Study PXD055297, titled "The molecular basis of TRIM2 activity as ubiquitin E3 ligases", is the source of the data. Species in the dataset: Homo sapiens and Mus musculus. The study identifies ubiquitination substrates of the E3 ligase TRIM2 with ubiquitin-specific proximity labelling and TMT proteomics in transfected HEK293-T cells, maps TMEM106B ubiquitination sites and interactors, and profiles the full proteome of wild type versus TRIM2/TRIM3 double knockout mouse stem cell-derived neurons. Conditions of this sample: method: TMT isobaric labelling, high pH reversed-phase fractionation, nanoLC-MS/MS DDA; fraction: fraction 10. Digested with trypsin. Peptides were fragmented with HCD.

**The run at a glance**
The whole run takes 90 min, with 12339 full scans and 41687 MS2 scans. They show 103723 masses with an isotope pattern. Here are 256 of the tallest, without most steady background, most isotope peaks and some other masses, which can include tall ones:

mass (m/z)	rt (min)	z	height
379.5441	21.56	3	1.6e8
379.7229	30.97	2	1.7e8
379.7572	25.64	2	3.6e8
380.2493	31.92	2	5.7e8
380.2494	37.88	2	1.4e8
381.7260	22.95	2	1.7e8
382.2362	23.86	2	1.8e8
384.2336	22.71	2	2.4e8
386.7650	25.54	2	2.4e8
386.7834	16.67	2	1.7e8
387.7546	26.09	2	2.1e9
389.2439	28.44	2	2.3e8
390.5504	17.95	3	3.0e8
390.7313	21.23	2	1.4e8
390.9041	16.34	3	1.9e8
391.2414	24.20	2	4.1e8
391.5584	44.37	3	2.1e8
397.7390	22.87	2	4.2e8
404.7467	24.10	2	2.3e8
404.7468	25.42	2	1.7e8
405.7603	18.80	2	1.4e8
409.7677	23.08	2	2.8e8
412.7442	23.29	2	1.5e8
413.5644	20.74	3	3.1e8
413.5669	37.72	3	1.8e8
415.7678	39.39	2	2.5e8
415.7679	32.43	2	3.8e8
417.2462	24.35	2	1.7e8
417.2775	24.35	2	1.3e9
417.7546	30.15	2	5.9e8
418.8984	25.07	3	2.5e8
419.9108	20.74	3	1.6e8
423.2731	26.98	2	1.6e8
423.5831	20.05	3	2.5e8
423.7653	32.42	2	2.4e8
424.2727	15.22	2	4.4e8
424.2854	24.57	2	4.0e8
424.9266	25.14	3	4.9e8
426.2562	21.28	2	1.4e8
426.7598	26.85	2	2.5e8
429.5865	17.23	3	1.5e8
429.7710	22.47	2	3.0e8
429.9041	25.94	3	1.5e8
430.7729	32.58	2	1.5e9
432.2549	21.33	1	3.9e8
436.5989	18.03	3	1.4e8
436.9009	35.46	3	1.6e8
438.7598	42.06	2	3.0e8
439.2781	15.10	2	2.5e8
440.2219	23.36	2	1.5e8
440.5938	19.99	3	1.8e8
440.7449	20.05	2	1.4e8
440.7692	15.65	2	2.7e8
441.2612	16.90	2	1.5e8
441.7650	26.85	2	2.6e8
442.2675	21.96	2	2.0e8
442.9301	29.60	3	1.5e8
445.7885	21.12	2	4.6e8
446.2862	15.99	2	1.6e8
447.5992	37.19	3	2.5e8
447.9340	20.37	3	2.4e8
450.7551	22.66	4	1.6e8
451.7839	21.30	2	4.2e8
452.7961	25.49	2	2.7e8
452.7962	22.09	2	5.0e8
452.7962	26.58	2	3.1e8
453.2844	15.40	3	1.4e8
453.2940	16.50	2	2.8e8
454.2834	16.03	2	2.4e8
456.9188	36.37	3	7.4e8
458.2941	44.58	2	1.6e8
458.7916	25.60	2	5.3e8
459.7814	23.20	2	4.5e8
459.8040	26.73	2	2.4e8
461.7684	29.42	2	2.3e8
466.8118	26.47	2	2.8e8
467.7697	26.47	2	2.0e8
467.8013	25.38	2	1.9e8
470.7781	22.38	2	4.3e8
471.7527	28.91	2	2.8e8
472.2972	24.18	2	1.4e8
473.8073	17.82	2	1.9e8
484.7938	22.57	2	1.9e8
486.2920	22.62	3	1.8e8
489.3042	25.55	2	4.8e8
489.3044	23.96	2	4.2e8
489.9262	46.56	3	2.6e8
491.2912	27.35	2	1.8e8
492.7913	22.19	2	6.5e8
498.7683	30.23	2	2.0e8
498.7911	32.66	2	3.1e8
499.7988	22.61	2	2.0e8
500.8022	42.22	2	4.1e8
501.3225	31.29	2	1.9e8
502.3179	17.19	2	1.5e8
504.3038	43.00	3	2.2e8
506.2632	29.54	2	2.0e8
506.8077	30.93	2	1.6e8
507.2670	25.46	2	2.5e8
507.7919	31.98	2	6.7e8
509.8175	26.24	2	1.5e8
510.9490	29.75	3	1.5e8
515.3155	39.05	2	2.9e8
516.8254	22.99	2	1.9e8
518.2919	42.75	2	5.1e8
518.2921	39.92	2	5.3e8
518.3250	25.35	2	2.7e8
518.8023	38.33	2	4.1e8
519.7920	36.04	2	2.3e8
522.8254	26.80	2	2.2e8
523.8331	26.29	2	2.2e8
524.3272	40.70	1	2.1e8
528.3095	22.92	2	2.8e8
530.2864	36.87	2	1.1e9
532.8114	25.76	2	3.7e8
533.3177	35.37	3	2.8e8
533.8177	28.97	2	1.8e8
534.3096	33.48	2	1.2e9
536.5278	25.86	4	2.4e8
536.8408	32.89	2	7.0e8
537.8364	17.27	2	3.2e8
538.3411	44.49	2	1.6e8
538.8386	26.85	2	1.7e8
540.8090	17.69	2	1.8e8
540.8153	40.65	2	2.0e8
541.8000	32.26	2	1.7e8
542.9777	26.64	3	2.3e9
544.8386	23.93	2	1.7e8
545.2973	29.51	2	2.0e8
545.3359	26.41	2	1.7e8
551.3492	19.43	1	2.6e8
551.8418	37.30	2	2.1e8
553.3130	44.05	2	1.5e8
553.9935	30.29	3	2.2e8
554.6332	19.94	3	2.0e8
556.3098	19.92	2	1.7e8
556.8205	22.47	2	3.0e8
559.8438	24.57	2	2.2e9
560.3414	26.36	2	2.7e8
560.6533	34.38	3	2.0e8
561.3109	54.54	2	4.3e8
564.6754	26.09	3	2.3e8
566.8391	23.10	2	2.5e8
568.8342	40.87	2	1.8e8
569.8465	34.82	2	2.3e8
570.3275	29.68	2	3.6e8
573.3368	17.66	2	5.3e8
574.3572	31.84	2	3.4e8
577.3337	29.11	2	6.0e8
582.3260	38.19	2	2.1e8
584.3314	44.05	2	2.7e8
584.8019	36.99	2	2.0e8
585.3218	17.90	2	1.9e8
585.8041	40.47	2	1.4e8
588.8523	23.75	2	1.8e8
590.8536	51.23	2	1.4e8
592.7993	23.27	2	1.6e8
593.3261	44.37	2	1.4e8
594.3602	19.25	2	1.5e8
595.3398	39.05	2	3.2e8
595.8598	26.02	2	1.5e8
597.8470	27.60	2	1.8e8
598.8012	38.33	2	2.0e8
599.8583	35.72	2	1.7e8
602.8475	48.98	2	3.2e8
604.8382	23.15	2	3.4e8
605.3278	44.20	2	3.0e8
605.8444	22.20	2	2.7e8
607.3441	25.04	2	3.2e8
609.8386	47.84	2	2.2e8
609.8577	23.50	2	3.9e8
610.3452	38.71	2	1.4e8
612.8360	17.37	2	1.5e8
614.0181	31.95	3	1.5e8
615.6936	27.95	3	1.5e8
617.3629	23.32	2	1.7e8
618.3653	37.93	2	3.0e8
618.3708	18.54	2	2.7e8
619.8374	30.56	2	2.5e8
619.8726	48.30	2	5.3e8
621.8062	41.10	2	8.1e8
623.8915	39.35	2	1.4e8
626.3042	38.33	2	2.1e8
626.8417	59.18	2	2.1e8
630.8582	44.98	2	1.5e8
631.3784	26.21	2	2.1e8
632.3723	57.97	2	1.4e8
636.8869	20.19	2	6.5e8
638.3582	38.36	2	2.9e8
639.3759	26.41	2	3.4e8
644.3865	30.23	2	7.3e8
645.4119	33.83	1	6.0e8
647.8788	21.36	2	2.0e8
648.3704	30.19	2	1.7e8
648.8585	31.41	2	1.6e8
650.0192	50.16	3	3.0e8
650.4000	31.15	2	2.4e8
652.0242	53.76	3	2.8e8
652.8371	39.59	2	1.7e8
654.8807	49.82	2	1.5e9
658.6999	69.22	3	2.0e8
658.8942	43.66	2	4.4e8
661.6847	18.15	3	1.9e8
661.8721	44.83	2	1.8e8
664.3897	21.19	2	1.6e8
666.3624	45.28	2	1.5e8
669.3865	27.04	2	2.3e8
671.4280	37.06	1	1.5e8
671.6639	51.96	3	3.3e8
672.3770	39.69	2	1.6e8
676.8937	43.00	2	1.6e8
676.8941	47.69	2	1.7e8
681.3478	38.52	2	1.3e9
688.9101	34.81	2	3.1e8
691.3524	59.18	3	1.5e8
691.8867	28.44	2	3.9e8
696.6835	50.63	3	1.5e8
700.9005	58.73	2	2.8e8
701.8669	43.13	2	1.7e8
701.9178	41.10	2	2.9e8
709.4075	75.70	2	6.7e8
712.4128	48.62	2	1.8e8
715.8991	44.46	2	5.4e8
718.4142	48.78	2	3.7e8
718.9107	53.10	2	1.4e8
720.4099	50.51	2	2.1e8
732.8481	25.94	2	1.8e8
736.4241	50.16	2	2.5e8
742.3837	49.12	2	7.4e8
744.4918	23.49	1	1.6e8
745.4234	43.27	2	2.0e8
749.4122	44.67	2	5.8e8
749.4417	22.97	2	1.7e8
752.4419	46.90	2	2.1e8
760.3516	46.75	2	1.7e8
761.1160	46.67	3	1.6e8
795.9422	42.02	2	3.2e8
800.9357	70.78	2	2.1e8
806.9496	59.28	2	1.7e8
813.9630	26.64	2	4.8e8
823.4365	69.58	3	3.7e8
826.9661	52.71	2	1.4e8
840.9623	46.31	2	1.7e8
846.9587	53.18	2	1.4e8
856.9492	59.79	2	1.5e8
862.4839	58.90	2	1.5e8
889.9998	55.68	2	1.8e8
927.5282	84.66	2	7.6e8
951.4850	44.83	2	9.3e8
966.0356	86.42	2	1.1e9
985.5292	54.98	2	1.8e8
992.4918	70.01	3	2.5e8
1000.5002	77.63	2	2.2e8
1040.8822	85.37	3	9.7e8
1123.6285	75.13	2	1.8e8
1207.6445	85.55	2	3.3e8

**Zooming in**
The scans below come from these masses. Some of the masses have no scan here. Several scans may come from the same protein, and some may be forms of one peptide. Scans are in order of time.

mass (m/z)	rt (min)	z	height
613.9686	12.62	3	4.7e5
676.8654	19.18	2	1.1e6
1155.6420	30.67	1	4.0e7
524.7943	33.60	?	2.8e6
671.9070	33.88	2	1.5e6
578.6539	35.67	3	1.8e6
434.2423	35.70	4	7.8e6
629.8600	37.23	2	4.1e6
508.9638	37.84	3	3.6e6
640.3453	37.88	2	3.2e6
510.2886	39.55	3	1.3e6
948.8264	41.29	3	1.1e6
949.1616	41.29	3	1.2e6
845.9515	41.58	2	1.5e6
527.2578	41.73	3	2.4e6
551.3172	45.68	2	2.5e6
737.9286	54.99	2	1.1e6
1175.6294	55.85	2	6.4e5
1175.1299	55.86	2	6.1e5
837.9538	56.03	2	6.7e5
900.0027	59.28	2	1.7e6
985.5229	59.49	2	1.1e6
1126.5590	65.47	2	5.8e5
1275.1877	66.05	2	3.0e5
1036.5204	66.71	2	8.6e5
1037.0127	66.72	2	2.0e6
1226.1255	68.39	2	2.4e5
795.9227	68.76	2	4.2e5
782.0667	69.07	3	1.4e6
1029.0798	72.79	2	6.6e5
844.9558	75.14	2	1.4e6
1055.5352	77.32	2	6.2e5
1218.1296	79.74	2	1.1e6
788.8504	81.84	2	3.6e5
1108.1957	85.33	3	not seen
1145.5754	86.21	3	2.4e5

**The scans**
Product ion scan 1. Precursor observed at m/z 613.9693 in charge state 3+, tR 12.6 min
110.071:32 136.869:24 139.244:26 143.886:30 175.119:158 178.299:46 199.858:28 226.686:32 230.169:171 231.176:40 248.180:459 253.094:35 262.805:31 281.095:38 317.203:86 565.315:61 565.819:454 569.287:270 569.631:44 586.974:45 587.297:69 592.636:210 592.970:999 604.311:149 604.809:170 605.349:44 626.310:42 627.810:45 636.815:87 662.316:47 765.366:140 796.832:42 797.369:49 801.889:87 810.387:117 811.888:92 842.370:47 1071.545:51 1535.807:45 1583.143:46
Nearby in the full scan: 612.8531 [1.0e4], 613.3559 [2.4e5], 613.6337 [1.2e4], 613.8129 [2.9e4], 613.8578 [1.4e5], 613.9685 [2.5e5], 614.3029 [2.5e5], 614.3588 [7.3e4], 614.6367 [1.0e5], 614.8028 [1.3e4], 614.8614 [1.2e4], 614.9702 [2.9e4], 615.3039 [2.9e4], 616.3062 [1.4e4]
Peaks accounted for: none made
Best match: unknown

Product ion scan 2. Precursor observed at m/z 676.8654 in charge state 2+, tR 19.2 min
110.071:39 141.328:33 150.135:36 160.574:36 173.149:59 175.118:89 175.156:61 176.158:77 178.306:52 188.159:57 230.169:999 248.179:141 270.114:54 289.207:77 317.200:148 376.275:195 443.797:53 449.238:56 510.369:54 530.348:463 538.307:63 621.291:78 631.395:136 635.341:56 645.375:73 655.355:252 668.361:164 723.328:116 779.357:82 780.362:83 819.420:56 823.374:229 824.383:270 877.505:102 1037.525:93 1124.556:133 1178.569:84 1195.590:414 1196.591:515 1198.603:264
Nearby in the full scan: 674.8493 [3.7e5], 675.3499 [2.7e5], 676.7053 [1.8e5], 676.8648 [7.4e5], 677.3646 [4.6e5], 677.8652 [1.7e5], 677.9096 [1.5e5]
Peaks accounted for: 230.169 whole tag | 289.207 a1 | 317.200 b1 | 376.275 y1 | 449.238 a2 | 530.348 y3 | 621.291 b4 | 631.395 y4 | 823.374 b6
Best match: (+229.16)-SC(+57.02)GSTTPGK(+229.16), likely

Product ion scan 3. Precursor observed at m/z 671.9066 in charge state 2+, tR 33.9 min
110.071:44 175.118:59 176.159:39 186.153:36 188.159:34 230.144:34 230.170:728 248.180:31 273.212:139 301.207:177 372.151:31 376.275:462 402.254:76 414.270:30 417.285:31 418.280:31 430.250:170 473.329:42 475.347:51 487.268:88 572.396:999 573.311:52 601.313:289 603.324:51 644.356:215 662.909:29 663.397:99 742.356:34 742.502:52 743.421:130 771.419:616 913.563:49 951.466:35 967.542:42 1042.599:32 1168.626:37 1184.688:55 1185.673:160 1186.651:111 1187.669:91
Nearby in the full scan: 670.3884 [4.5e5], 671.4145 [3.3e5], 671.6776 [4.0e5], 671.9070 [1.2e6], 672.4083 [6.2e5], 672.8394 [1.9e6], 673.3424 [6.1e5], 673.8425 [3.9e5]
Peaks accounted for: 230.170 whole tag | 273.212 a1 | 301.207 b1 | 372.151 int(EGNA) | 376.275 y1 | 402.254 a2 | 430.250 b2 | 475.347 y2 | 487.268 b3 | 572.396 y3 | 601.313 b4 | 662.909 parent-H2O++ | 663.397 parent-NH3++ | 742.502 y5 | 743.421 a6 | 771.419 b6 | 913.563 y7 | 967.542 b8 | 1042.599 y8
Best match: (+229.16)-AEGNAVPVK(+229.16), confident

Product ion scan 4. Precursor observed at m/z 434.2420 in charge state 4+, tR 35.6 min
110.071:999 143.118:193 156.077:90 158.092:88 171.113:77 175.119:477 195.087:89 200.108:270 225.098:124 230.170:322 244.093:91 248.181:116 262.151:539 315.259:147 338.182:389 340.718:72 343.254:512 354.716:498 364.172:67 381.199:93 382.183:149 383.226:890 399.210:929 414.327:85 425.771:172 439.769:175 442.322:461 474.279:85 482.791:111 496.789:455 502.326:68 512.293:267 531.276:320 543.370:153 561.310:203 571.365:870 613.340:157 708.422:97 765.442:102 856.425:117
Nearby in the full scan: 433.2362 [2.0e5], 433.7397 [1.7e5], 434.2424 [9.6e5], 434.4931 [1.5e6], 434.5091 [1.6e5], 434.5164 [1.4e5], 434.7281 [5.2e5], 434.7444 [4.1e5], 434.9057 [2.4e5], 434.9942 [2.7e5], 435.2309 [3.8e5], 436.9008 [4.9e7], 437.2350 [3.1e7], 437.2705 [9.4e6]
Peaks accounted for: 110.071 imm. H | 143.118 int(GL-CO) | 158.092 y1-NH3 | 171.113 int(GL) | 175.119 y1 | 195.087 int(HG) | 200.108 y3++ | 225.098 int(HS) | 230.170 whole tag | 244.093 int(NE) | 262.151 y2 | 315.259 a1 | 338.182 int(IHS) | 343.254 b1 | 354.716 b4++ | 381.199 y3-H2O | 382.183 y3-NH3 | 383.226 b5++ | 399.210 y3 | 414.327 a2 | 439.769 b6++ | 442.322 b2 | 496.789 b7++ | 512.293 y4 | 543.370 a3 | 561.310 b8++ | 571.365 b3 | 613.340 y5 | 708.422 b4 | 765.442 b5 | 856.425 y7
Best match: (+229.16)-LVEHGLNETIHSR, confident

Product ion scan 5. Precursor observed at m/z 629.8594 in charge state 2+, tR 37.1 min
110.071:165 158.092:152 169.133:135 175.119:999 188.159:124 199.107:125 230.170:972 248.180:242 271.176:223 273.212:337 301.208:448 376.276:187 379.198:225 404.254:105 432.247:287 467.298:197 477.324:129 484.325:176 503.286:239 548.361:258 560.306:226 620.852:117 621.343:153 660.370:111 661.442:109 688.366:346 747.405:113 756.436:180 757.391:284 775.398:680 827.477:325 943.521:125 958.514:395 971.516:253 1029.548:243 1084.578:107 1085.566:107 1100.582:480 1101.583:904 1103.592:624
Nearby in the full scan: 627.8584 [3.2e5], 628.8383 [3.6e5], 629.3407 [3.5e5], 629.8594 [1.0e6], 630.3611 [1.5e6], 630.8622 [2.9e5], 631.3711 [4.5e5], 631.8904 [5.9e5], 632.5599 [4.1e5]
Peaks accounted for: 158.092 y1-NH3 | 175.119 y1 | 230.170 whole tag | 271.176 y2-NH3 | 273.212 a1 | 301.208 b1 | 404.254 a2 | 432.247 b2 | 467.298 y4-NH3 | 484.325 y4 | 503.286 b3 | 560.306 b4 | 620.852 parent-H2O++ | 621.343 parent-NH3++ | 660.370 a5 | 688.366 b5 | 747.405 a6 | 756.436 y7 | 757.391 b6-H2O | 775.398 b6 | 827.477 y8 | 943.521 a8 | 958.514 y9 | 971.516 b8
Best match: (+229.16)-AMAGQSPVLR, confident

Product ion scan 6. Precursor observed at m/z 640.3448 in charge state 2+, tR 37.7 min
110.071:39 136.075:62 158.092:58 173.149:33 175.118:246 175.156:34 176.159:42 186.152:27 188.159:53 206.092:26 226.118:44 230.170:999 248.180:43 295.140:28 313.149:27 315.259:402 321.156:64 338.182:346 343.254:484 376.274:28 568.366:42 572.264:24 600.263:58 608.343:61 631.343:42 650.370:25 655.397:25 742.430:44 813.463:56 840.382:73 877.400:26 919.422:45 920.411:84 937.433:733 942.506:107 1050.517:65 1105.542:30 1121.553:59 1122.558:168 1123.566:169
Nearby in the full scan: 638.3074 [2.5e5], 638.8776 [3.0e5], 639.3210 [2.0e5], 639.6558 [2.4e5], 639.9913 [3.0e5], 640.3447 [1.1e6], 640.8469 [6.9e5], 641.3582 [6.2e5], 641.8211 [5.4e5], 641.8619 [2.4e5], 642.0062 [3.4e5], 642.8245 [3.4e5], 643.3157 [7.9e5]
Peaks accounted for: 136.075 imm. Y | 158.092 y1-NH3 | 175.118 y1 | 226.118 int(PGA) | 230.170 whole tag | 313.149 y5++ | 315.259 a1 | 321.156 y2-NH3 | 338.182 y2 | 343.254 b1 | 568.366 b4 | 631.343 parent-H2O++ | 655.397 b5 | 742.430 b6 | 813.463 b7 | 840.382 y8 | 919.422 y9-H2O | 920.411 y9-NH3 | 937.433 y9 | 942.506 b8
Best match: (+229.16)-LPGASSAEYR, confident

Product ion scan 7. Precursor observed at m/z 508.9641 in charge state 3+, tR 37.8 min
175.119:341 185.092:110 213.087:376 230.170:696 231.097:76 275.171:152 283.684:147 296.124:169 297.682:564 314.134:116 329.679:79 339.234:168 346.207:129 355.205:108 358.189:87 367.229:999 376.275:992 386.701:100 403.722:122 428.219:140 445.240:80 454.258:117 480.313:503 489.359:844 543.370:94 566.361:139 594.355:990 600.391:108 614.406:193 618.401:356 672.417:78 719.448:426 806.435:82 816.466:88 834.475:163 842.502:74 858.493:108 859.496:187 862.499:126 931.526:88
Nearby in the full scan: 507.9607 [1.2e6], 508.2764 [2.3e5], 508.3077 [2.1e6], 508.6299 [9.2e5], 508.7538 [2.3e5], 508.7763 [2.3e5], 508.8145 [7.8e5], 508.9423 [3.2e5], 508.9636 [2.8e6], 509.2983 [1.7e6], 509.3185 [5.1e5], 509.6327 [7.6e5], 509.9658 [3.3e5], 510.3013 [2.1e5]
Peaks accounted for: 185.092 int(PD-CO) | 213.087 int(PD) | 230.170 whole tag | 231.097 int(TE) | 296.124 int(PDT-H2O) | 297.682 b3++ | 314.134 int(PDT) | 339.234 a1 | 346.207 b4++ | 367.229 b1 | 376.275 y1 | 403.722 b5++ | 445.240 b6-H2O++ | 480.313 b2 | 489.359 y2 | 566.361 a3 | 594.355 b3 | 600.391 y3-H2O | 618.401 y3 | 719.448 y4 | 806.435 b5 | 816.466 y5-H2O | 834.475 y5 | 931.526 y6
Best match: (+229.16)-HLNPDTELK(+229.16), confident

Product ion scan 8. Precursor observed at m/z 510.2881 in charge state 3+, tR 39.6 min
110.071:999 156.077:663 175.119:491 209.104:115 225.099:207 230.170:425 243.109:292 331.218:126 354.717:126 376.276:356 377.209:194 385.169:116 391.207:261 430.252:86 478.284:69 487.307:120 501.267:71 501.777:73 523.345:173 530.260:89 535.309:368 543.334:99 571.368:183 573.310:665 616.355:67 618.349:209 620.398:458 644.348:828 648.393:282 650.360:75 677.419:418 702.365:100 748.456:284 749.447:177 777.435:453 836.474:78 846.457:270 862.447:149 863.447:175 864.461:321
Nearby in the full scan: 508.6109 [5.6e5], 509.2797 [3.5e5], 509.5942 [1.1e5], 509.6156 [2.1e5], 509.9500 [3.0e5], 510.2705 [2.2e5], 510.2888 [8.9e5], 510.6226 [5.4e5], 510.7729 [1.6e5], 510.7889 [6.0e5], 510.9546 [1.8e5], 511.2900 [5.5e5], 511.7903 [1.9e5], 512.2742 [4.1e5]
Peaks accounted for: 110.071 imm. H | 209.104 int(AH) | 230.170 whole tag | 376.276 y1 | 391.207 b5++ | 523.345 y2 | 573.310 b3 | 616.355 a4 | 620.398 y3 | 644.348 b4 | 677.419 y4 | 748.456 y5
Best match: (+229.16)-VEDAHAGPFK(+229.16), confident

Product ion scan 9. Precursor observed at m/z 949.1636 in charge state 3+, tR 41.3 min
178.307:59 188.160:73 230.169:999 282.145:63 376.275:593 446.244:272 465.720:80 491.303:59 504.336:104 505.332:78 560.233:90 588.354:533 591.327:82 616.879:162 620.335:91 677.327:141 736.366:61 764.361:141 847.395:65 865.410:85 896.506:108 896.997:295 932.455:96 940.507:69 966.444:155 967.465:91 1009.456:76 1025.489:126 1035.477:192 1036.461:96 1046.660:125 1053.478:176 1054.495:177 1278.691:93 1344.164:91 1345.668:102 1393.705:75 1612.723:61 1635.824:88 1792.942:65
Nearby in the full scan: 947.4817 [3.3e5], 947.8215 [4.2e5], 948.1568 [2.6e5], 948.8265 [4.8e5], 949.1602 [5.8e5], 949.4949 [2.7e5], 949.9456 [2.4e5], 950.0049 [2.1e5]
Peaks accounted for: 230.169 whole tag | 282.145 int(SPP) | 376.275 y1 | 446.244 b2 | 491.303 y2 | 560.233 int(PPSYD) | 588.354 y3 | 616.879 y7++ | 677.327 b5 | 736.366 a6 | 764.361 b6 | 847.395 b7-H2O | 865.410 b7 | 896.506 y12++ | 966.444 b8 | 1025.489 a9 | 1035.477 b9-H2O | 1046.660 y5 | 1053.478 b9 | 1612.723 b14
Best match: (+229.16)-TDGSSSTTSPPSYDSVTK(+229.16)PDK(+229.16) selected as M+1, confident

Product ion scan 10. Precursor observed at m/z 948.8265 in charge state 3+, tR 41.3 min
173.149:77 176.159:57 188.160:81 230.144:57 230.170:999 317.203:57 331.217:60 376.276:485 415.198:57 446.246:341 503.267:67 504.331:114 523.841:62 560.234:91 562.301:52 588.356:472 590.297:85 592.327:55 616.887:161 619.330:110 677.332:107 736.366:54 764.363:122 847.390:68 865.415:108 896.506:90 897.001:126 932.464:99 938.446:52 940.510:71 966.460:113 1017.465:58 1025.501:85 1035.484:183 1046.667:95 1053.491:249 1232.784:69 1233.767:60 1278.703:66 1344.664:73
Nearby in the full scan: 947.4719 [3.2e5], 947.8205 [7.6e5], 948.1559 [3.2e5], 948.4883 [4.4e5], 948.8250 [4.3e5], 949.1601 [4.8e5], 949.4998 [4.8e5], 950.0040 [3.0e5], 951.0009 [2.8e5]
Peaks accounted for: 230.170 whole tag | 331.217 b1 | 376.276 y1 | 446.246 b2 | 503.267 b3 | 523.841 y5++ | 560.234 int(PPSYD) | 562.301 a4 | 588.356 y3 | 590.297 b4 | 616.887 y7++ | 677.332 b5 | 736.366 a6 | 764.363 b6 | 865.415 b7 | 896.506 y12++ | 897.001 y12++ 13C | 966.460 b8 | 1025.501 a9 | 1035.484 b9-H2O | 1046.667 y5 | 1053.491 b9
Best match: (+229.16)-TDGSSSTTSPPSYDSVTK(+229.16)PDK(+229.16), confident

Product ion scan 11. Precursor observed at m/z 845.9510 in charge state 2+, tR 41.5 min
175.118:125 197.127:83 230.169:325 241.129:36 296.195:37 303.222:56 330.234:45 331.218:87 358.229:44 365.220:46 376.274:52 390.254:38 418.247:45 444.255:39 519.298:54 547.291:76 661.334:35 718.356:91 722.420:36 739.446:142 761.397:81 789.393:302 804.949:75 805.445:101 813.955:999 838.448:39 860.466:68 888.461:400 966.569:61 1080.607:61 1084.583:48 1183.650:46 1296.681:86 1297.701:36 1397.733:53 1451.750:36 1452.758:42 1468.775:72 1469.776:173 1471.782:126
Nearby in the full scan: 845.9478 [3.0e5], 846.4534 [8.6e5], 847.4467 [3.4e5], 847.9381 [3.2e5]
Peaks accounted for: 175.118 y1 | 230.169 whole tag | 296.195 int(VPV) | 303.222 a1 | 331.218 b1 | 390.254 a2 | 418.247 b2 | 444.255 y4-CH4SO | 519.298 a3 | 547.291 b3 | 661.334 b4 | 718.356 b5 | 739.446 y7-CH4SO | 761.397 a6 | 789.393 b6 | 813.955 parent-CH4SO++ | 860.466 a7 | 888.461 b7 | 966.569 y10-CH4SO | 1080.607 y11-CH4SO | 1084.583 b9 | 1183.650 b10 | 1296.681 y13-CH4SO
Best match: (+229.16)-TSENGAVPVVSVM(+15.99)R, confident

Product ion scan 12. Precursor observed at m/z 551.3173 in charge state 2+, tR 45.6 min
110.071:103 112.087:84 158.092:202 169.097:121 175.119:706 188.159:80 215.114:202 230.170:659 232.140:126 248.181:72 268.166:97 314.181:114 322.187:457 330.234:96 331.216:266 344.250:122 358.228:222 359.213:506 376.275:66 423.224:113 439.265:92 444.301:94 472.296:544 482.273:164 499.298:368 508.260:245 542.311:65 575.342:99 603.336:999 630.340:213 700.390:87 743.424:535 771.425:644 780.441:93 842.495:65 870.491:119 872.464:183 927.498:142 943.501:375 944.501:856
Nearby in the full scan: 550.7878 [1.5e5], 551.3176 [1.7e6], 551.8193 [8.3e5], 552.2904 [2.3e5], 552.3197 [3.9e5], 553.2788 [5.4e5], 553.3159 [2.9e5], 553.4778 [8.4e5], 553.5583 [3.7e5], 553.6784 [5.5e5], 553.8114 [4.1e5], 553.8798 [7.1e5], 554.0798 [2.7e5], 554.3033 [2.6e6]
Peaks accounted for: 112.087 imm. R-NH3 | 158.092 y1-NH3 | 169.097 int(PA) | 175.119 y1 | 215.114 y2-NH3 | 230.170 whole tag | 232.140 y2 | 268.166 int(PAV) | 314.181 y3-NH3 | 331.216 a1 | 359.213 b1 | 444.301 a2 | 472.296 b2 | 482.273 y5-NH3 | 499.298 y5 | 542.311 parent-H2O++ | 575.342 a3 | 603.336 b3 | 630.340 y6 | 700.390 b4 | 743.424 y7 | 771.425 b5 | 842.495 a6 | 870.491 b6
Best match: (+229.16)-ELMPAVGR, confident

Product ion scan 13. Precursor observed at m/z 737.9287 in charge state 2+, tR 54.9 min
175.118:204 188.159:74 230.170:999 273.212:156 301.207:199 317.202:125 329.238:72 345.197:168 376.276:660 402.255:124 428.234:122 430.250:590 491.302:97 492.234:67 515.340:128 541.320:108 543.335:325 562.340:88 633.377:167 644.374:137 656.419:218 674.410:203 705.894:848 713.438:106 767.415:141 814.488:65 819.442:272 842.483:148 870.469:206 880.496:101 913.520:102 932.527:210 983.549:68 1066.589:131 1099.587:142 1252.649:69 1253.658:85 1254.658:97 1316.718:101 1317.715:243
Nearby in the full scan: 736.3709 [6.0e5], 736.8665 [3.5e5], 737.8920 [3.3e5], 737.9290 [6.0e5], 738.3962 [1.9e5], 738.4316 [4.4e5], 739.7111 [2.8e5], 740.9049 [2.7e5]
Peaks accounted for: 230.170 whole tag | 273.212 a1 | 301.207 b1 | 376.276 y1 | 402.255 a2 | 430.250 b2 | 491.302 y2 | 515.340 a3 | 543.335 b3 | 562.340 y3 | 633.377 y4 | 656.419 b4 | 713.438 b5 | 814.488 a6 | 819.442 y6 | 842.483 b6 | 913.520 b7 | 932.527 y7 | 1099.587 b9
Best match: (+229.16)-AEILGEAADK(+229.16), confident

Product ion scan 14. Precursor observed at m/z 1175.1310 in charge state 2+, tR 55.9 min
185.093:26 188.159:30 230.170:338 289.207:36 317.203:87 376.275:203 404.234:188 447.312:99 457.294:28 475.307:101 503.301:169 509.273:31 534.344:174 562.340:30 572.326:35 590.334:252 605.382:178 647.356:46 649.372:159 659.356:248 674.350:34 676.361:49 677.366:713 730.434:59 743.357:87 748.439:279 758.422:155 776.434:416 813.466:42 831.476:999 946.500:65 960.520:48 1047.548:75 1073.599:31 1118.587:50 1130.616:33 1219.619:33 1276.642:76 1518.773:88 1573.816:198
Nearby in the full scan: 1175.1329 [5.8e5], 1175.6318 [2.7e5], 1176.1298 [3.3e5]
Peaks accounted for: 185.093 int(PS) | 230.170 whole tag | 289.207 a1 | 317.203 b1 | 376.275 y1 | 404.234 b2 | 447.312 y2 | 475.307 a3 | 503.301 b3 | 534.344 y3 | 562.340 a4 | 572.326 b4-H2O | 590.334 b4 | 605.382 y4 | 649.372 a5 | 659.356 b5-H2O | 677.366 b5 | 748.439 a6 | 758.422 b6-H2O | 776.434 b6 | 813.466 y6-H2O | 831.476 y6 | 946.500 y7 | 960.520 b8 | 1047.548 y8 | 1073.599 b9 | 1118.587 y9 | 1130.616 b10 | 1518.773 b14 | 1573.816 y14
Best match: (+229.16)-SSVSSVPSLGTATDPEASAK(+229.16), confident

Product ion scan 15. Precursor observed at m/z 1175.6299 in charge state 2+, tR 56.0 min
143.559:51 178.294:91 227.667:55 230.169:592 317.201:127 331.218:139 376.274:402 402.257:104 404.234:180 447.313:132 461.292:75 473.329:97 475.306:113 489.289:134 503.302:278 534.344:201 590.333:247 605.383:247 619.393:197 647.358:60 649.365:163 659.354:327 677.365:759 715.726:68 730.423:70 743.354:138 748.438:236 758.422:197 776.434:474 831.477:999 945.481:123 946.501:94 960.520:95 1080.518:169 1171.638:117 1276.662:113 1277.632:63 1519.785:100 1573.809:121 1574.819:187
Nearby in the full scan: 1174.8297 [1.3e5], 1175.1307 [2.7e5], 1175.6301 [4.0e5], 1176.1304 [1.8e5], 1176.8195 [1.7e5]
Peaks accounted for: 230.169 whole tag | 317.201 b1 | 376.274 y1 | 404.234 b2 | 447.313 y2 | 475.306 a3 | 503.302 b3 | 534.344 y3 | 590.333 b4 | 605.383 y4 | 659.354 b5-H2O | 677.365 b5 | 748.438 a6 | 758.422 b6-H2O | 776.434 b6 | 831.477 y6 | 946.501 y7 | 960.520 b8 | 1276.662 y11
Best match: (+229.16)-SSVSSVPSLGTATDPEASAK(+229.16) selected as M+1, confident

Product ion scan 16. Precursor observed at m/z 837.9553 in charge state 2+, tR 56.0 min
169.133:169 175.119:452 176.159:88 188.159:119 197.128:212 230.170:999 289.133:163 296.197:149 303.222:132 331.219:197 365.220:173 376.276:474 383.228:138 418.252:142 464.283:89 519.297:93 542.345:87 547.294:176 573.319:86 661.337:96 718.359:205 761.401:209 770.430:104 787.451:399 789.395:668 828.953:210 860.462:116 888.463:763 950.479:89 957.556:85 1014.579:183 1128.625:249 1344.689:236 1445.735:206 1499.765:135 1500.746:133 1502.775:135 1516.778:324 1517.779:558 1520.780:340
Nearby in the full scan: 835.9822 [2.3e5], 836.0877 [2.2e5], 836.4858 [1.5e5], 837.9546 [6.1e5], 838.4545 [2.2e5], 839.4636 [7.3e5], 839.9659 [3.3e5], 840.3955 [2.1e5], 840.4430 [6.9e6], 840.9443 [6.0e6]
Against scan 11, the neutral mass is about 15.99 Da lighter. The peaks in common include scan 11's b1, b2, b3, b4, b5, b6, b7 and y1.
Peaks accounted for: 169.133 int(VP-CO) | 175.119 y1 | 197.128 int(VP) | 230.170 whole tag | 289.133 y2-NH3 | 296.197 int(VPV) | 303.222 a1 | 331.219 b1 | 383.228 int(PVVS) | 418.252 b2 | 519.297 a3 | 547.294 b3 | 573.319 y5-H2O | 661.337 b4 | 718.359 b5 | 761.401 a6 | 770.430 y7-NH3 | 787.451 y7 | 789.395 b6 | 828.953 parent-H2O++ | 888.463 b7 | 957.556 y9 | 1014.579 y10 | 1128.625 y11 | 1344.689 y13
Best match: (+229.16)-TSENGAVPVVSVMR, confident

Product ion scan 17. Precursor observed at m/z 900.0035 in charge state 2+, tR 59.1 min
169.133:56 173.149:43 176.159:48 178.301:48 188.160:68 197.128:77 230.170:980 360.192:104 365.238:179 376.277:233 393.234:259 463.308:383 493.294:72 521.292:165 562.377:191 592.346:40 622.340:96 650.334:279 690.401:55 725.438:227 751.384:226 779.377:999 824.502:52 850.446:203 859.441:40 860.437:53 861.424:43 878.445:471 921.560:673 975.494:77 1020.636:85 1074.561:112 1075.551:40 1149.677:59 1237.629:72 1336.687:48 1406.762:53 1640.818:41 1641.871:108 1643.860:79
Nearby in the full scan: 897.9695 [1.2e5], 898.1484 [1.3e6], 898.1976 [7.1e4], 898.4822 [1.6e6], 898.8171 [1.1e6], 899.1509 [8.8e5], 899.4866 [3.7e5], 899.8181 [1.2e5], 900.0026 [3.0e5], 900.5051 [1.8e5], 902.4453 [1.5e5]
Peaks accounted for: 169.133 int(VP-CO) | 197.128 int(VP) | 230.170 whole tag | 360.192 int(PVY) | 365.238 a1 | 376.277 y1 | 393.234 b1 | 463.308 y2 | 493.294 a2 | 521.292 b2 | 562.377 y3 | 622.340 a3 | 650.334 b3 | 725.438 y4 | 751.384 a4 | 779.377 b4 | 824.502 y5 | 850.446 a5 | 860.437 b5-H2O | 861.424 b5-NH3 | 878.445 b5 | 921.560 y6 | 975.494 b6 | 1020.636 y7 | 1074.561 b7 | 1149.677 y8 | 1237.629 b8 | 1336.687 b9 | 1406.762 y10
Best match: (+229.16)-YQEEVPVYVSK(+229.16), confident

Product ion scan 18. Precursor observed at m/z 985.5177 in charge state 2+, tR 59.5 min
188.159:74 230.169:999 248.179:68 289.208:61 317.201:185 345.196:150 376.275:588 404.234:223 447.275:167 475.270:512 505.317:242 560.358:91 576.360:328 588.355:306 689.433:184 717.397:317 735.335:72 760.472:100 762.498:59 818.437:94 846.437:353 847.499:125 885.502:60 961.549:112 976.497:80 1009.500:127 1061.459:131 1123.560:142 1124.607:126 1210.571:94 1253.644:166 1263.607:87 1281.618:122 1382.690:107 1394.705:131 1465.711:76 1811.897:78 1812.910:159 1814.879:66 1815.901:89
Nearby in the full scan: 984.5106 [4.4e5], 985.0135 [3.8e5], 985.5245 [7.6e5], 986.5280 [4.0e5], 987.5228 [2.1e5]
Peaks accounted for: 230.169 whole tag | 289.208 a1 | 317.201 b1 | 376.275 y1 | 404.234 b2 | 447.275 a3 | 475.270 b3 | 505.317 y2 | 560.358 a4 | 576.360 y3 | 588.355 b4 | 689.433 y4 | 717.397 b5 | 760.472 y5 | 818.437 y13-H2O++ | 846.437 b6 | 847.499 y6 | 961.549 y7 | 1009.500 b7 | 1123.560 b8 | 1124.607 y8 | 1210.571 b9 | 1253.644 y9 | 1263.607 b10-H2O | 1281.618 b10 | 1382.690 y10 | 1394.705 b11 | 1465.711 b12
Best match: (+229.16)-SSAIEEYNSALAEK(+229.16), probable

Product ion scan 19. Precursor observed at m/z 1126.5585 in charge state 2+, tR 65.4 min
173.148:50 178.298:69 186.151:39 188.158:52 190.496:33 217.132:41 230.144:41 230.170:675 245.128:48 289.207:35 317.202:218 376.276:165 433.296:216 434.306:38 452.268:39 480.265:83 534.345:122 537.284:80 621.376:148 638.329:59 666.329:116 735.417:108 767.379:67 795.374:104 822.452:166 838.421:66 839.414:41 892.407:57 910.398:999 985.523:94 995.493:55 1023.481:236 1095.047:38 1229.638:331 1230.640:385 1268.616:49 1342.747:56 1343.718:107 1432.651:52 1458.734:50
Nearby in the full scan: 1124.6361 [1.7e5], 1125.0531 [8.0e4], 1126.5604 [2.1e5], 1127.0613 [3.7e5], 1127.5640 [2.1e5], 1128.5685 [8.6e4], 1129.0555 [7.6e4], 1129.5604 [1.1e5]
Peaks accounted for: 217.132 int(PF-CO) | 230.170 whole tag | 245.128 int(PF) | 289.207 a1 | 317.202 b1 | 376.276 y1 | 433.296 y2 | 452.268 a2 | 480.265 b2 | 534.345 y3 | 537.284 b3 | 621.376 y4 | 666.329 b4 | 735.417 y5 | 767.379 a5 | 795.374 b5 | 822.452 y6 | 910.398 b6 | 985.523 y7 | 995.493 a7 | 1023.481 b7 | 1229.638 y9 | 1230.640 y9 13C
Best match: (+229.16)-SYGEEDIPFYSNSTGK(+229.16), confident

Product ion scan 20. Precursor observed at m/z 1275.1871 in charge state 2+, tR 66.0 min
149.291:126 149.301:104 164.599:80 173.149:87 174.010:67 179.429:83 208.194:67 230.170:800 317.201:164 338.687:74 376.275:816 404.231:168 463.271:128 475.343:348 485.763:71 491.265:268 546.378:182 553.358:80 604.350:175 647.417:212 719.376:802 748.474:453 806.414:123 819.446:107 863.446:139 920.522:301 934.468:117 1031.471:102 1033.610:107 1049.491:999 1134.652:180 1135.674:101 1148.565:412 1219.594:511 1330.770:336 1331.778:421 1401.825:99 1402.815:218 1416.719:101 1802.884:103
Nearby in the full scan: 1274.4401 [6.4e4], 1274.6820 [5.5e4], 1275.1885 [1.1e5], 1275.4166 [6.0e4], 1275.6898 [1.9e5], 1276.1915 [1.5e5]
Peaks accounted for: 230.170 whole tag | 317.201 b1 | 376.275 y1 | 404.231 b2 | 463.271 a3 | 475.343 y2 | 491.265 b3 | 546.378 y3 | 604.350 b4 | 647.417 y4 | 719.376 b5 | 748.474 y5 | 806.414 b6 | 920.522 y7 | 934.468 b8 | 1031.471 b9-H2O | 1033.610 y8 | 1049.491 b9 | 1134.652 y9 | 1148.565 b10 | 1219.594 b11 | 1330.770 y11 | 1331.778 y11 13C | 1401.825 y12
Best match: (+229.16)-SSSLDSGADVAPVTLGDTTAVK(+229.16), confident

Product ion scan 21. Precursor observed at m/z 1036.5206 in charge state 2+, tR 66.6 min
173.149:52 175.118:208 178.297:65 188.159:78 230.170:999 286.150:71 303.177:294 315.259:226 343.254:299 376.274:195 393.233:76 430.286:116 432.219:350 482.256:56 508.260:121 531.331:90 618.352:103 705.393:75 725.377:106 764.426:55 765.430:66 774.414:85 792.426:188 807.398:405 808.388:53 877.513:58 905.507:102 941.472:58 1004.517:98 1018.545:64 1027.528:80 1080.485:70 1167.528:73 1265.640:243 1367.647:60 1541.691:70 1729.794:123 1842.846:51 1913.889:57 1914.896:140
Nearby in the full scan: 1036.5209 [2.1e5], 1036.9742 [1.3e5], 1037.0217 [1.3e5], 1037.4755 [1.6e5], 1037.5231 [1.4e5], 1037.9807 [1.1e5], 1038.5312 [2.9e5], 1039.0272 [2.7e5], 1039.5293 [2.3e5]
Peaks accounted for: 175.118 y1 | 230.170 whole tag | 286.150 y2-NH3 | 303.177 y2 | 315.259 a1 | 343.254 b1 | 430.286 b2 | 432.219 y3 | 531.331 b3 | 705.393 b5 | 774.414 b6-H2O | 792.426 b6 | 807.398 y6 | 877.513 a7 | 905.507 b7 | 1027.528 parent-H2O++ | 1080.485 y9 | 1167.528 y10 | 1265.640 b11 | 1367.647 y12 | 1541.691 y14 | 1729.794 y16
Best match: (+229.16)-LSTSSSISSADLFDEQR, confident

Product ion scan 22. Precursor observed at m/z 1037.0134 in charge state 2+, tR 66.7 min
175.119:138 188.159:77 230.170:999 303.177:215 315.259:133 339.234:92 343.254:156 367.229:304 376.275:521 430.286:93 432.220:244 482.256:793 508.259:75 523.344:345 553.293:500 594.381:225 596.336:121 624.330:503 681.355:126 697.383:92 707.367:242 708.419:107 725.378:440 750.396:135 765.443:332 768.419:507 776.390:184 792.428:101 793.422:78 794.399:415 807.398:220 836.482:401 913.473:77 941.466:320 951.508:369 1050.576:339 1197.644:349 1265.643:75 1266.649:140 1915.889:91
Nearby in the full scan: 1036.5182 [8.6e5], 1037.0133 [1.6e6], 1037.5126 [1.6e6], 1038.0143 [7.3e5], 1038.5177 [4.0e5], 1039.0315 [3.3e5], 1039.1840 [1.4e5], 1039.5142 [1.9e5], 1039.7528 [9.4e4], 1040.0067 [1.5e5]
Peaks accounted for: 175.119 y1 | 230.170 whole tag | 303.177 y2 | 315.259 a1 | 343.254 b1 | 430.286 b2 | 432.220 y3 | 792.428 b6 | 807.398 y6 | 1265.643 b11 | 1266.649 b11 13C
Best match: (+229.16)-LSTSSSISSADLFDEQR selected as M+1, likely

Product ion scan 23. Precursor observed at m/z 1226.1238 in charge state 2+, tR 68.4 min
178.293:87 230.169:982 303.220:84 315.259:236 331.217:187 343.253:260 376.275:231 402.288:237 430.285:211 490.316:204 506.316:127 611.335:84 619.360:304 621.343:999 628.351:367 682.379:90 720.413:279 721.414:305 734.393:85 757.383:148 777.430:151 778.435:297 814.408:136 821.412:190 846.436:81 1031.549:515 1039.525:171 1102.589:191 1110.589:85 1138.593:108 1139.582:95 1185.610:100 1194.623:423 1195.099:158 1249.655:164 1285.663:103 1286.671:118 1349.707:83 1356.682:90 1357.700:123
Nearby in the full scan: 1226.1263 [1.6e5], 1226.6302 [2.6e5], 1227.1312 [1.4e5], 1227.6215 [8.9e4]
Peaks accounted for: 230.169 whole tag | 303.220 a1 | 331.217 b1 | 376.275 y1 | 402.288 a2 | 430.285 b2 | 490.316 y2 | 619.360 y3 | 628.351 b4-CH4SO | 734.393 y4 | 814.408 b6-CH4SO | 821.412 y5 | 1031.549 y7 | 1039.525 b8-CH4SO | 1102.589 y8 | 1138.593 b9-CH4SO | 1249.655 y9 | 1285.663 b10-CH4SO | 1286.671 b10-CH4SO 13C
Best match: (+229.16)-TVM(+15.99)DEGPQVFAPLSDENK(+229.16), confident

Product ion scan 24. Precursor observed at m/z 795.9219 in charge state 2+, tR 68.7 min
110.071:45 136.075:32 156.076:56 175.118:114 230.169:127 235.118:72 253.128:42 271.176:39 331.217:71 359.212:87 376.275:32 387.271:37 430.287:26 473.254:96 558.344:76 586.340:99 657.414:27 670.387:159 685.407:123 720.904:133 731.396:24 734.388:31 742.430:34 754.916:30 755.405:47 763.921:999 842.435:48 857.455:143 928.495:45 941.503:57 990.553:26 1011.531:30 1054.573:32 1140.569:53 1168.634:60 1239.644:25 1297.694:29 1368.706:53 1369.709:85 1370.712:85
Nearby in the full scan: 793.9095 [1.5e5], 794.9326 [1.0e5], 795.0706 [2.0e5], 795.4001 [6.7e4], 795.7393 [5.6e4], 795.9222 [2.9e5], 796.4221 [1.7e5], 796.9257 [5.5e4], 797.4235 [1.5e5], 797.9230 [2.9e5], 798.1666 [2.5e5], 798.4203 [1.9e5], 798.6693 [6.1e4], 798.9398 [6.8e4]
Peaks accounted for: 175.118 y1 | 230.169 whole tag | 271.176 y2-NH3 | 331.217 a1 | 359.212 b1 | 387.271 y3 | 473.254 b2 | 558.344 a3 | 586.340 b3 | 657.414 a4 | 670.387 y6-CH4SO | 685.407 b4 | 734.388 y6 | 742.430 b5 | 763.921 parent-CH4SO++ | 842.435 y8-CH4SO | 857.455 b6 | 928.495 b7 | 941.503 y9-CH4SO | 1011.531 b8-CH4SO | 1140.569 b9-CH4SO | 1168.634 y11-CH4SO | 1239.644 b10-CH4SO
Best match: (+229.16)-ENIVGDAM(+15.99)EVLR, confident

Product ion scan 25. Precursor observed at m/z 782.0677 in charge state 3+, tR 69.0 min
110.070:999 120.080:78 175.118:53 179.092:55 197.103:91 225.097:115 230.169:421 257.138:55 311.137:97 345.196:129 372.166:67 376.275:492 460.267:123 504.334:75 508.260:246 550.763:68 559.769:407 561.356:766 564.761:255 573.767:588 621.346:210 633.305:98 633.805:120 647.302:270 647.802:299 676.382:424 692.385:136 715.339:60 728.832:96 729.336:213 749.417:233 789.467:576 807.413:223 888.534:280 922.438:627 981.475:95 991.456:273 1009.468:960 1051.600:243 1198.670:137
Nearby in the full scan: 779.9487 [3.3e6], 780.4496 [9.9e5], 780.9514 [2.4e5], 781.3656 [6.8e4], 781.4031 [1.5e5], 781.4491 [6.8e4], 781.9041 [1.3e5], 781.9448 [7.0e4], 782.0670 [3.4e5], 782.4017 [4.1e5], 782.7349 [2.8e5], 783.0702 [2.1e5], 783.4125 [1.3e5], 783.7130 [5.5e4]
Peaks accounted for: 110.070 imm. H | 120.080 imm. F | 197.103 int(SH-CO) | 225.097 int(SH) | 230.169 whole tag | 311.137 int(FY) | 345.196 b1 | 372.166 int(SHF) | 376.275 y1 | 504.334 y2 | 508.260 b2 | 561.356 y3 | 564.761 b8-H2O++ | 573.767 b8++ | 621.346 b3 | 647.302 b9++ | 647.802 b9++ 13C | 676.382 y4 | 692.385 b4 | 728.832 b10++ | 789.467 y5 | 807.413 b5 | 888.534 y6 | 922.438 b6 | 981.475 a7 | 991.456 b7-H2O | 1009.468 b7 | 1051.600 y7 | 1198.670 y8
Best match: (+229.16)-DYIADDSHFYVLDGQK(+229.16), confident

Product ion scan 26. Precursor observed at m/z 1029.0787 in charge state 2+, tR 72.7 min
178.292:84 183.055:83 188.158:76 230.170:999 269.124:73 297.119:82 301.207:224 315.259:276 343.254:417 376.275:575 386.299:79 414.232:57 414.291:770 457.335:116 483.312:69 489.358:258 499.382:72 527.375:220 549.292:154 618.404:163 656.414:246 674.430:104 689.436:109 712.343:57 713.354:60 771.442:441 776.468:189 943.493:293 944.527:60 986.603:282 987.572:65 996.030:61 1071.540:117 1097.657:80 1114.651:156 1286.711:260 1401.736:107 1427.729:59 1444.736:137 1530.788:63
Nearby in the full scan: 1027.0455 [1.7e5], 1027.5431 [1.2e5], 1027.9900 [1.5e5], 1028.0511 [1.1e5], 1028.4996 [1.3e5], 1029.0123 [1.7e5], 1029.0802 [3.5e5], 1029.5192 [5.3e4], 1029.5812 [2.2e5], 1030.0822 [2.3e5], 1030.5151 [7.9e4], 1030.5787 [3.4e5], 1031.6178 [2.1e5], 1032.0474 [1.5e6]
Peaks accounted for: 230.170 whole tag | 315.259 a1 | 343.254 b1 | 376.275 y1 | 386.299 a2 | 414.291 b2 | 489.358 y2 | 499.382 a3 | 527.375 b3 | 618.404 y3 | 656.414 b4 | 689.436 y4 | 771.442 b5 | 776.468 y5 | 943.493 b7 | 986.603 y7 | 1071.540 b8 | 1114.651 y8 | 1286.711 y10 | 1401.736 y11 | 1530.788 y12
Best match: (+229.16)-IAIEN(+0.98)GDQPLSAELK(+229.16), confident

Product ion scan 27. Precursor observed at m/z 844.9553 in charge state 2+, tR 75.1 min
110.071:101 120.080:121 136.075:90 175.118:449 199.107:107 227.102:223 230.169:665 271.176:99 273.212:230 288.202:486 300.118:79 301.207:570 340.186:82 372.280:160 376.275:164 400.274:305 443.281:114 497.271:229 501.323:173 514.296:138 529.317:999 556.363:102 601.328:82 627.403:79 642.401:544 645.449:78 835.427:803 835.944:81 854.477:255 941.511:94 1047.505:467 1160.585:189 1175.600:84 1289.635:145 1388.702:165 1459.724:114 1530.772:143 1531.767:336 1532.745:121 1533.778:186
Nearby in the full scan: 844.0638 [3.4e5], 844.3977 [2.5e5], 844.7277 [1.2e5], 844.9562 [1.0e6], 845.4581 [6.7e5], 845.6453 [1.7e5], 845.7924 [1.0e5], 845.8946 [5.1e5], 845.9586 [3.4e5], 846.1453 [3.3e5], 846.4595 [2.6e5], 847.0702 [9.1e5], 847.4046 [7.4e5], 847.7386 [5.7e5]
Peaks accounted for: 120.080 imm. F | 175.118 y1 | 199.107 int(PE-CO) | 227.102 int(PE) | 230.169 whole tag | 271.176 y2-NH3 | 273.212 a1 | 288.202 y2 | 300.118 int(PDS) | 301.207 b1 | 340.186 int(ELP) | 372.280 a2 | 400.274 b2 | 497.271 y4-NH3 | 501.323 a3 | 514.296 y4 | 529.317 b3 | 601.328 y5 | 642.401 b4 | 835.427 y7 | 835.944 parent-H2O++ | 854.477 b6 | 941.511 b7 | 1047.505 y9 | 1160.585 y10 | 1175.600 b9 | 1289.635 y11 | 1388.702 y12
Best match: (+229.16)-AVELPDSFSPELR, confident

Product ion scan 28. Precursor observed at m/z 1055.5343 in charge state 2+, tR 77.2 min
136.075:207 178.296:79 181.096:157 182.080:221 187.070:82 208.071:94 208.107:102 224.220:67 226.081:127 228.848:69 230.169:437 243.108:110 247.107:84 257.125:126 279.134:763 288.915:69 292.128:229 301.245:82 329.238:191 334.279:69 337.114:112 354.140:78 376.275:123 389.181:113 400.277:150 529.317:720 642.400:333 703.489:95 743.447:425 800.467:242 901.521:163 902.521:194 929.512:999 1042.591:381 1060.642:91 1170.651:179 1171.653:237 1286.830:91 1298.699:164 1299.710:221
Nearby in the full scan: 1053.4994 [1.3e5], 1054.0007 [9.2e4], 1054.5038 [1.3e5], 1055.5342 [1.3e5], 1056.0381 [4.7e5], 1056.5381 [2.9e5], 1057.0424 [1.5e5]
Peaks accounted for: 136.075 imm. Y | 182.080 y1 | 187.070 int(GE) | 230.169 whole tag | 243.108 int(QN) | 257.125 int(QQ) | 279.134 y2 | 292.128 int(QY) | 301.245 a1 | 329.238 b1 | 389.181 y3-H2O | 400.277 b2 | 529.317 b3 | 642.400 b4 | 743.447 b5 | 800.467 b6 | 901.521 a7 | 929.512 b7 | 1042.591 b8 | 1170.651 b9 | 1171.653 b9 13C | 1298.699 b10 | 1299.710 b10 13C
Best match: (+229.16)-VAEITGEIQQYQNQPY, confident

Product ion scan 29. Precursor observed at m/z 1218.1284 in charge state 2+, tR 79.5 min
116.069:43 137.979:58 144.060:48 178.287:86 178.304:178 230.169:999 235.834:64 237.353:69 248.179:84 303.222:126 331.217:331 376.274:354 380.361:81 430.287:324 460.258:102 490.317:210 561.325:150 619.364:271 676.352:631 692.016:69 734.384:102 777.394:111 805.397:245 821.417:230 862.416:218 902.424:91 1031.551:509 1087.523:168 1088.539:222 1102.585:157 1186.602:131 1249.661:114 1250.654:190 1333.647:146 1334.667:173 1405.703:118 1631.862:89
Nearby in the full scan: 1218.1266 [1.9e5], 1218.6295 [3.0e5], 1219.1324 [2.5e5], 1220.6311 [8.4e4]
Relative to scan 23, this peptide measures about 15.99 Da lighter. Shared peaks include scan 23's y1, y2, y3, y4, y5, y7, y8 and y9.
Peaks accounted for: 230.169 whole tag | 303.222 a1 | 331.217 b1 | 376.274 y1 | 430.287 b2 | 490.317 y2 | 561.325 b3 | 619.364 y3 | 676.352 b4 | 734.384 y4 | 777.394 a5 | 805.397 b5 | 821.417 y5 | 862.416 b6 | 1031.551 y7 | 1087.523 b8 | 1102.585 y8 | 1186.602 b9 | 1249.661 y9 | 1333.647 b10
Best match: (+229.16)-TVMDEGPQVFAPLSDENK(+229.16), confident

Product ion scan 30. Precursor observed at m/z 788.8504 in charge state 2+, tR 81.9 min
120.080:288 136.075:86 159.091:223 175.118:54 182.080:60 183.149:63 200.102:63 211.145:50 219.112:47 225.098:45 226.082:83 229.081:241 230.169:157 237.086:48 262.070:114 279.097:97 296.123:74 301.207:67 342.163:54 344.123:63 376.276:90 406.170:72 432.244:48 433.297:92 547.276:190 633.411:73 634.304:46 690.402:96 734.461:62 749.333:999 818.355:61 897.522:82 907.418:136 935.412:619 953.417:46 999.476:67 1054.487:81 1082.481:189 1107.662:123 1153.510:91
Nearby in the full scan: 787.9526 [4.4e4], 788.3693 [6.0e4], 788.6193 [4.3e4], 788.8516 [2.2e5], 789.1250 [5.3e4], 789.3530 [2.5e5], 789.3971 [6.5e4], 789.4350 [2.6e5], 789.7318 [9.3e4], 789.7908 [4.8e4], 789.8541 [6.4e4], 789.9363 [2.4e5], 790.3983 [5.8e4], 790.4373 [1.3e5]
Peaks accounted for: 120.080 imm. F | 136.075 imm. Y | 159.091 imm. W | 182.080 y1 | 200.102 int(AQ) | 219.112 int(FA) | 230.169 whole tag | 279.097 y2-NH3 | 296.123 y2 | 301.207 b1 | 406.170 y3-H2O | 432.244 b2 | 547.276 b3 | 634.304 b4 | 749.333 b5 | 907.418 a6 | 935.412 b6 | 1054.487 a7 | 1082.481 b7 | 1153.510 b8
Best match: (+229.16)-AMDSDWFAQNY, confident

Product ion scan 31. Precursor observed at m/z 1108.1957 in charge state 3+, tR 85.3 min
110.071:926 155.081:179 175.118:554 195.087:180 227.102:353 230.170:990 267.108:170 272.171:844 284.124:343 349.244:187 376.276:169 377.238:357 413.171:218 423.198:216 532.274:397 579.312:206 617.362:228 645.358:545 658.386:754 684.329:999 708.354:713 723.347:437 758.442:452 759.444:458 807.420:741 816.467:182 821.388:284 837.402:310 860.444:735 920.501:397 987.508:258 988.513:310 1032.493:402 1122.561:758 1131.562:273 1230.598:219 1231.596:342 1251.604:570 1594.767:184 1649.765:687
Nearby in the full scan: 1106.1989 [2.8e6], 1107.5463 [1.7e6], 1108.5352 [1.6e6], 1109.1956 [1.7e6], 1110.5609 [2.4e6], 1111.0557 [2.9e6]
Peaks accounted for: none made
Best match: no confident match

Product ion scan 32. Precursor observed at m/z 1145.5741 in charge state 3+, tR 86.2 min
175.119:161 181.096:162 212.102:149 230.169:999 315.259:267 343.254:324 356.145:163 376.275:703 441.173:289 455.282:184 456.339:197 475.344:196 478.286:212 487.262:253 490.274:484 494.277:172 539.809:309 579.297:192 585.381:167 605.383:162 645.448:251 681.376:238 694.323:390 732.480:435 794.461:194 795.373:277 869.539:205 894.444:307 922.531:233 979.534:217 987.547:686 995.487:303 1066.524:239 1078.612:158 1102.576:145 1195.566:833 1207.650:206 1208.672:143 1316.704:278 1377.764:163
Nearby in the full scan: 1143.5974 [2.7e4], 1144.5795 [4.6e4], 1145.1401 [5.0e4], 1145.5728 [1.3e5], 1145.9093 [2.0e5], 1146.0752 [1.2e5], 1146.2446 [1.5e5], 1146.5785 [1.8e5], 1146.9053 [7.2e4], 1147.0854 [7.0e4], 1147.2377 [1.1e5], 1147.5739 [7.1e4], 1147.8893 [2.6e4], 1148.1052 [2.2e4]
Peaks accounted for: 230.169 whole tag | 376.275 y1 | 441.173 int(PNND) | 475.344 y2 | 579.297 b3 | 645.448 y4 | 694.323 b4 | 732.480 y5 | 795.373 b5 | 869.539 y6 | 894.444 b6 | 995.487 b7 | 1066.524 b8 | 1195.566 b9 | 1316.704 y10
Best match: (+229.16)-FSDDTVTAEPNNDAEALVNGFEHSGLVK(+229.16), probable

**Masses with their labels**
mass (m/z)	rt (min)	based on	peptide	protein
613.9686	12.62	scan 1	not assigned	-
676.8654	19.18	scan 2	(+229.16)-SC(+57.02)GSTTPGK(+229.16) (uncertain)	Kmt2a, if the peptide is right
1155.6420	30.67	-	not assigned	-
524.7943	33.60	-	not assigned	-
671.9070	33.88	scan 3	(+229.16)-AEGNAVPVK(+229.16)	Gnptab
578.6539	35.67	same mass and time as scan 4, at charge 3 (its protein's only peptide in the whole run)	(+229.16)-LVEHGLNETIHSR	Nup54 (rests on one peptide)
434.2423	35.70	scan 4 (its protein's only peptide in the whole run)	(+229.16)-LVEHGLNETIHSR	Nup54 (rests on one peptide)
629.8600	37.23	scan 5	(+229.16)-AMAGQSPVLR	Ptbp1
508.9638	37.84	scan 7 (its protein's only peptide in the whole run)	(+229.16)-HLNPDTELK(+229.16)	Tcf25 (rests on one peptide)
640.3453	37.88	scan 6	(+229.16)-LPGASSAEYR	Sos1
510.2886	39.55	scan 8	(+229.16)-VEDAHAGPFK(+229.16)	Gnptab
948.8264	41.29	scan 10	(+229.16)-TDGSSSTTSPPSYDSVTK(+229.16)PDK(+229.16)	Scn3a
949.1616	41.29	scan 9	(+229.16)-TDGSSSTTSPPSYDSVTK(+229.16)PDK(+229.16) selected as M+1	Scn3a
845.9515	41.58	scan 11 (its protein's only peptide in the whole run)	(+229.16)-TSENGAVPVVSVM(+15.99)R	Exosc1 (rests on one peptide)
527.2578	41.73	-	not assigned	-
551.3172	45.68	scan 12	(+229.16)-ELMPAVGR	Herc4
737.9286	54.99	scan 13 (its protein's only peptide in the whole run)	(+229.16)-AEILGEAADK(+229.16)	Chd6 (rests on one peptide)
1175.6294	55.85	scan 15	(+229.16)-SSVSSVPSLGTATDPEASAK(+229.16) selected as M+1	Kmt2a
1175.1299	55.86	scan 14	(+229.16)-SSVSSVPSLGTATDPEASAK(+229.16)	Kmt2a
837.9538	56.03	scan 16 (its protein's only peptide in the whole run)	(+229.16)-TSENGAVPVVSVMR	Exosc1 (rests on one peptide)
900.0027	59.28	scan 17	(+229.16)-YQEEVPVYVSK(+229.16)	Zw10
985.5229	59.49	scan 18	(+229.16)-SSAIEEYNSALAEK(+229.16)	Zw10
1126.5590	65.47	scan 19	(+229.16)-SYGEEDIPFYSNSTGK(+229.16)	Kmt2a
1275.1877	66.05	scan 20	(+229.16)-SSSLDSGADVAPVTLGDTTAVK(+229.16)	Kmt2a
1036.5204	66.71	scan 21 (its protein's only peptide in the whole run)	(+229.16)-LSTSSSISSADLFDEQR	Arfgap3 (rests on one peptide)
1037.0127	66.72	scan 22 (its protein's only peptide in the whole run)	(+229.16)-LSTSSSISSADLFDEQR selected as M+1 (uncertain)	Arfgap3, if the peptide is right (rests on one peptide)
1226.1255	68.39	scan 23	(+229.16)-TVM(+15.99)DEGPQVFAPLSDENK(+229.16)	Zw10
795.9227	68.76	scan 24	(+229.16)-ENIVGDAM(+15.99)EVLR	Herc4
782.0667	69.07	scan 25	(+229.16)-DYIADDSHFYVLDGQK(+229.16)	Scn3a
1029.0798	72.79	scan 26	(+229.16)-IAIEN(+0.98)GDQPLSAELK(+229.16)	Sos1
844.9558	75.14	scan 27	(+229.16)-AVELPDSFSPELR	Grk2
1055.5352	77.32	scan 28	(+229.16)-VAEITGEIQQYQNQPY	Sos1 (or a close relative)
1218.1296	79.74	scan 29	(+229.16)-TVMDEGPQVFAPLSDENK(+229.16)	Zw10
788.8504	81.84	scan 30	(+229.16)-AMDSDWFAQNY	Hadhb
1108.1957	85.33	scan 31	not assigned	-
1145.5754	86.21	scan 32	(+229.16)-FSDDTVTAEPNNDAEALVNGFEHSGLVK(+229.16)	Bicd2

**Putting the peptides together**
- Scans 3 and 8: 2 peptides of N-acetylglucosamine-1-phosphotransferase subunits alpha/beta (Gnptab, Q69ZN6). These scans cover residues 191-200 and 847-855 of its 1235 residues.
- Scans 6, 26 and 28: 3 peptides of Son of sevenless homolog 1 (Sos1, Q62245). These scans cover residues 480-489, 661-675 and 964-979 of its 1319 residues. 1 of the peptides could also come from a close relative.
- Scans 9, 10 and 25: 2 peptides of Sodium channel protein type 3 subunit alpha (Scn3a, A2ASI5). These scans cover residues 317-332 and 1910-1930 of its 1947 residues.
- Scans 12 and 24: 2 peptides of Probable E3 ubiquitin-protein ligase HERC4 (Herc4, Q6PAV2). These scans cover residues 716-727 and 836-843 of its 1057 residues.
- Scans 14, 15, 19 and 20: 3 peptides of Histone-lysine N-methyltransferase 2A (Kmt2a, P55200). These scans cover residues 933-954, 2223-2242 and 2635-2650 of its 3966 residues. Scan 2 may belong here too.
- Scans 17, 18, 23 and 29: 3 peptides of Centromere/kinetochore protein zw10 homolog (Zw10, O54692). These scans cover residues 116-129, 688-705 and 709-719 of its 779 residues.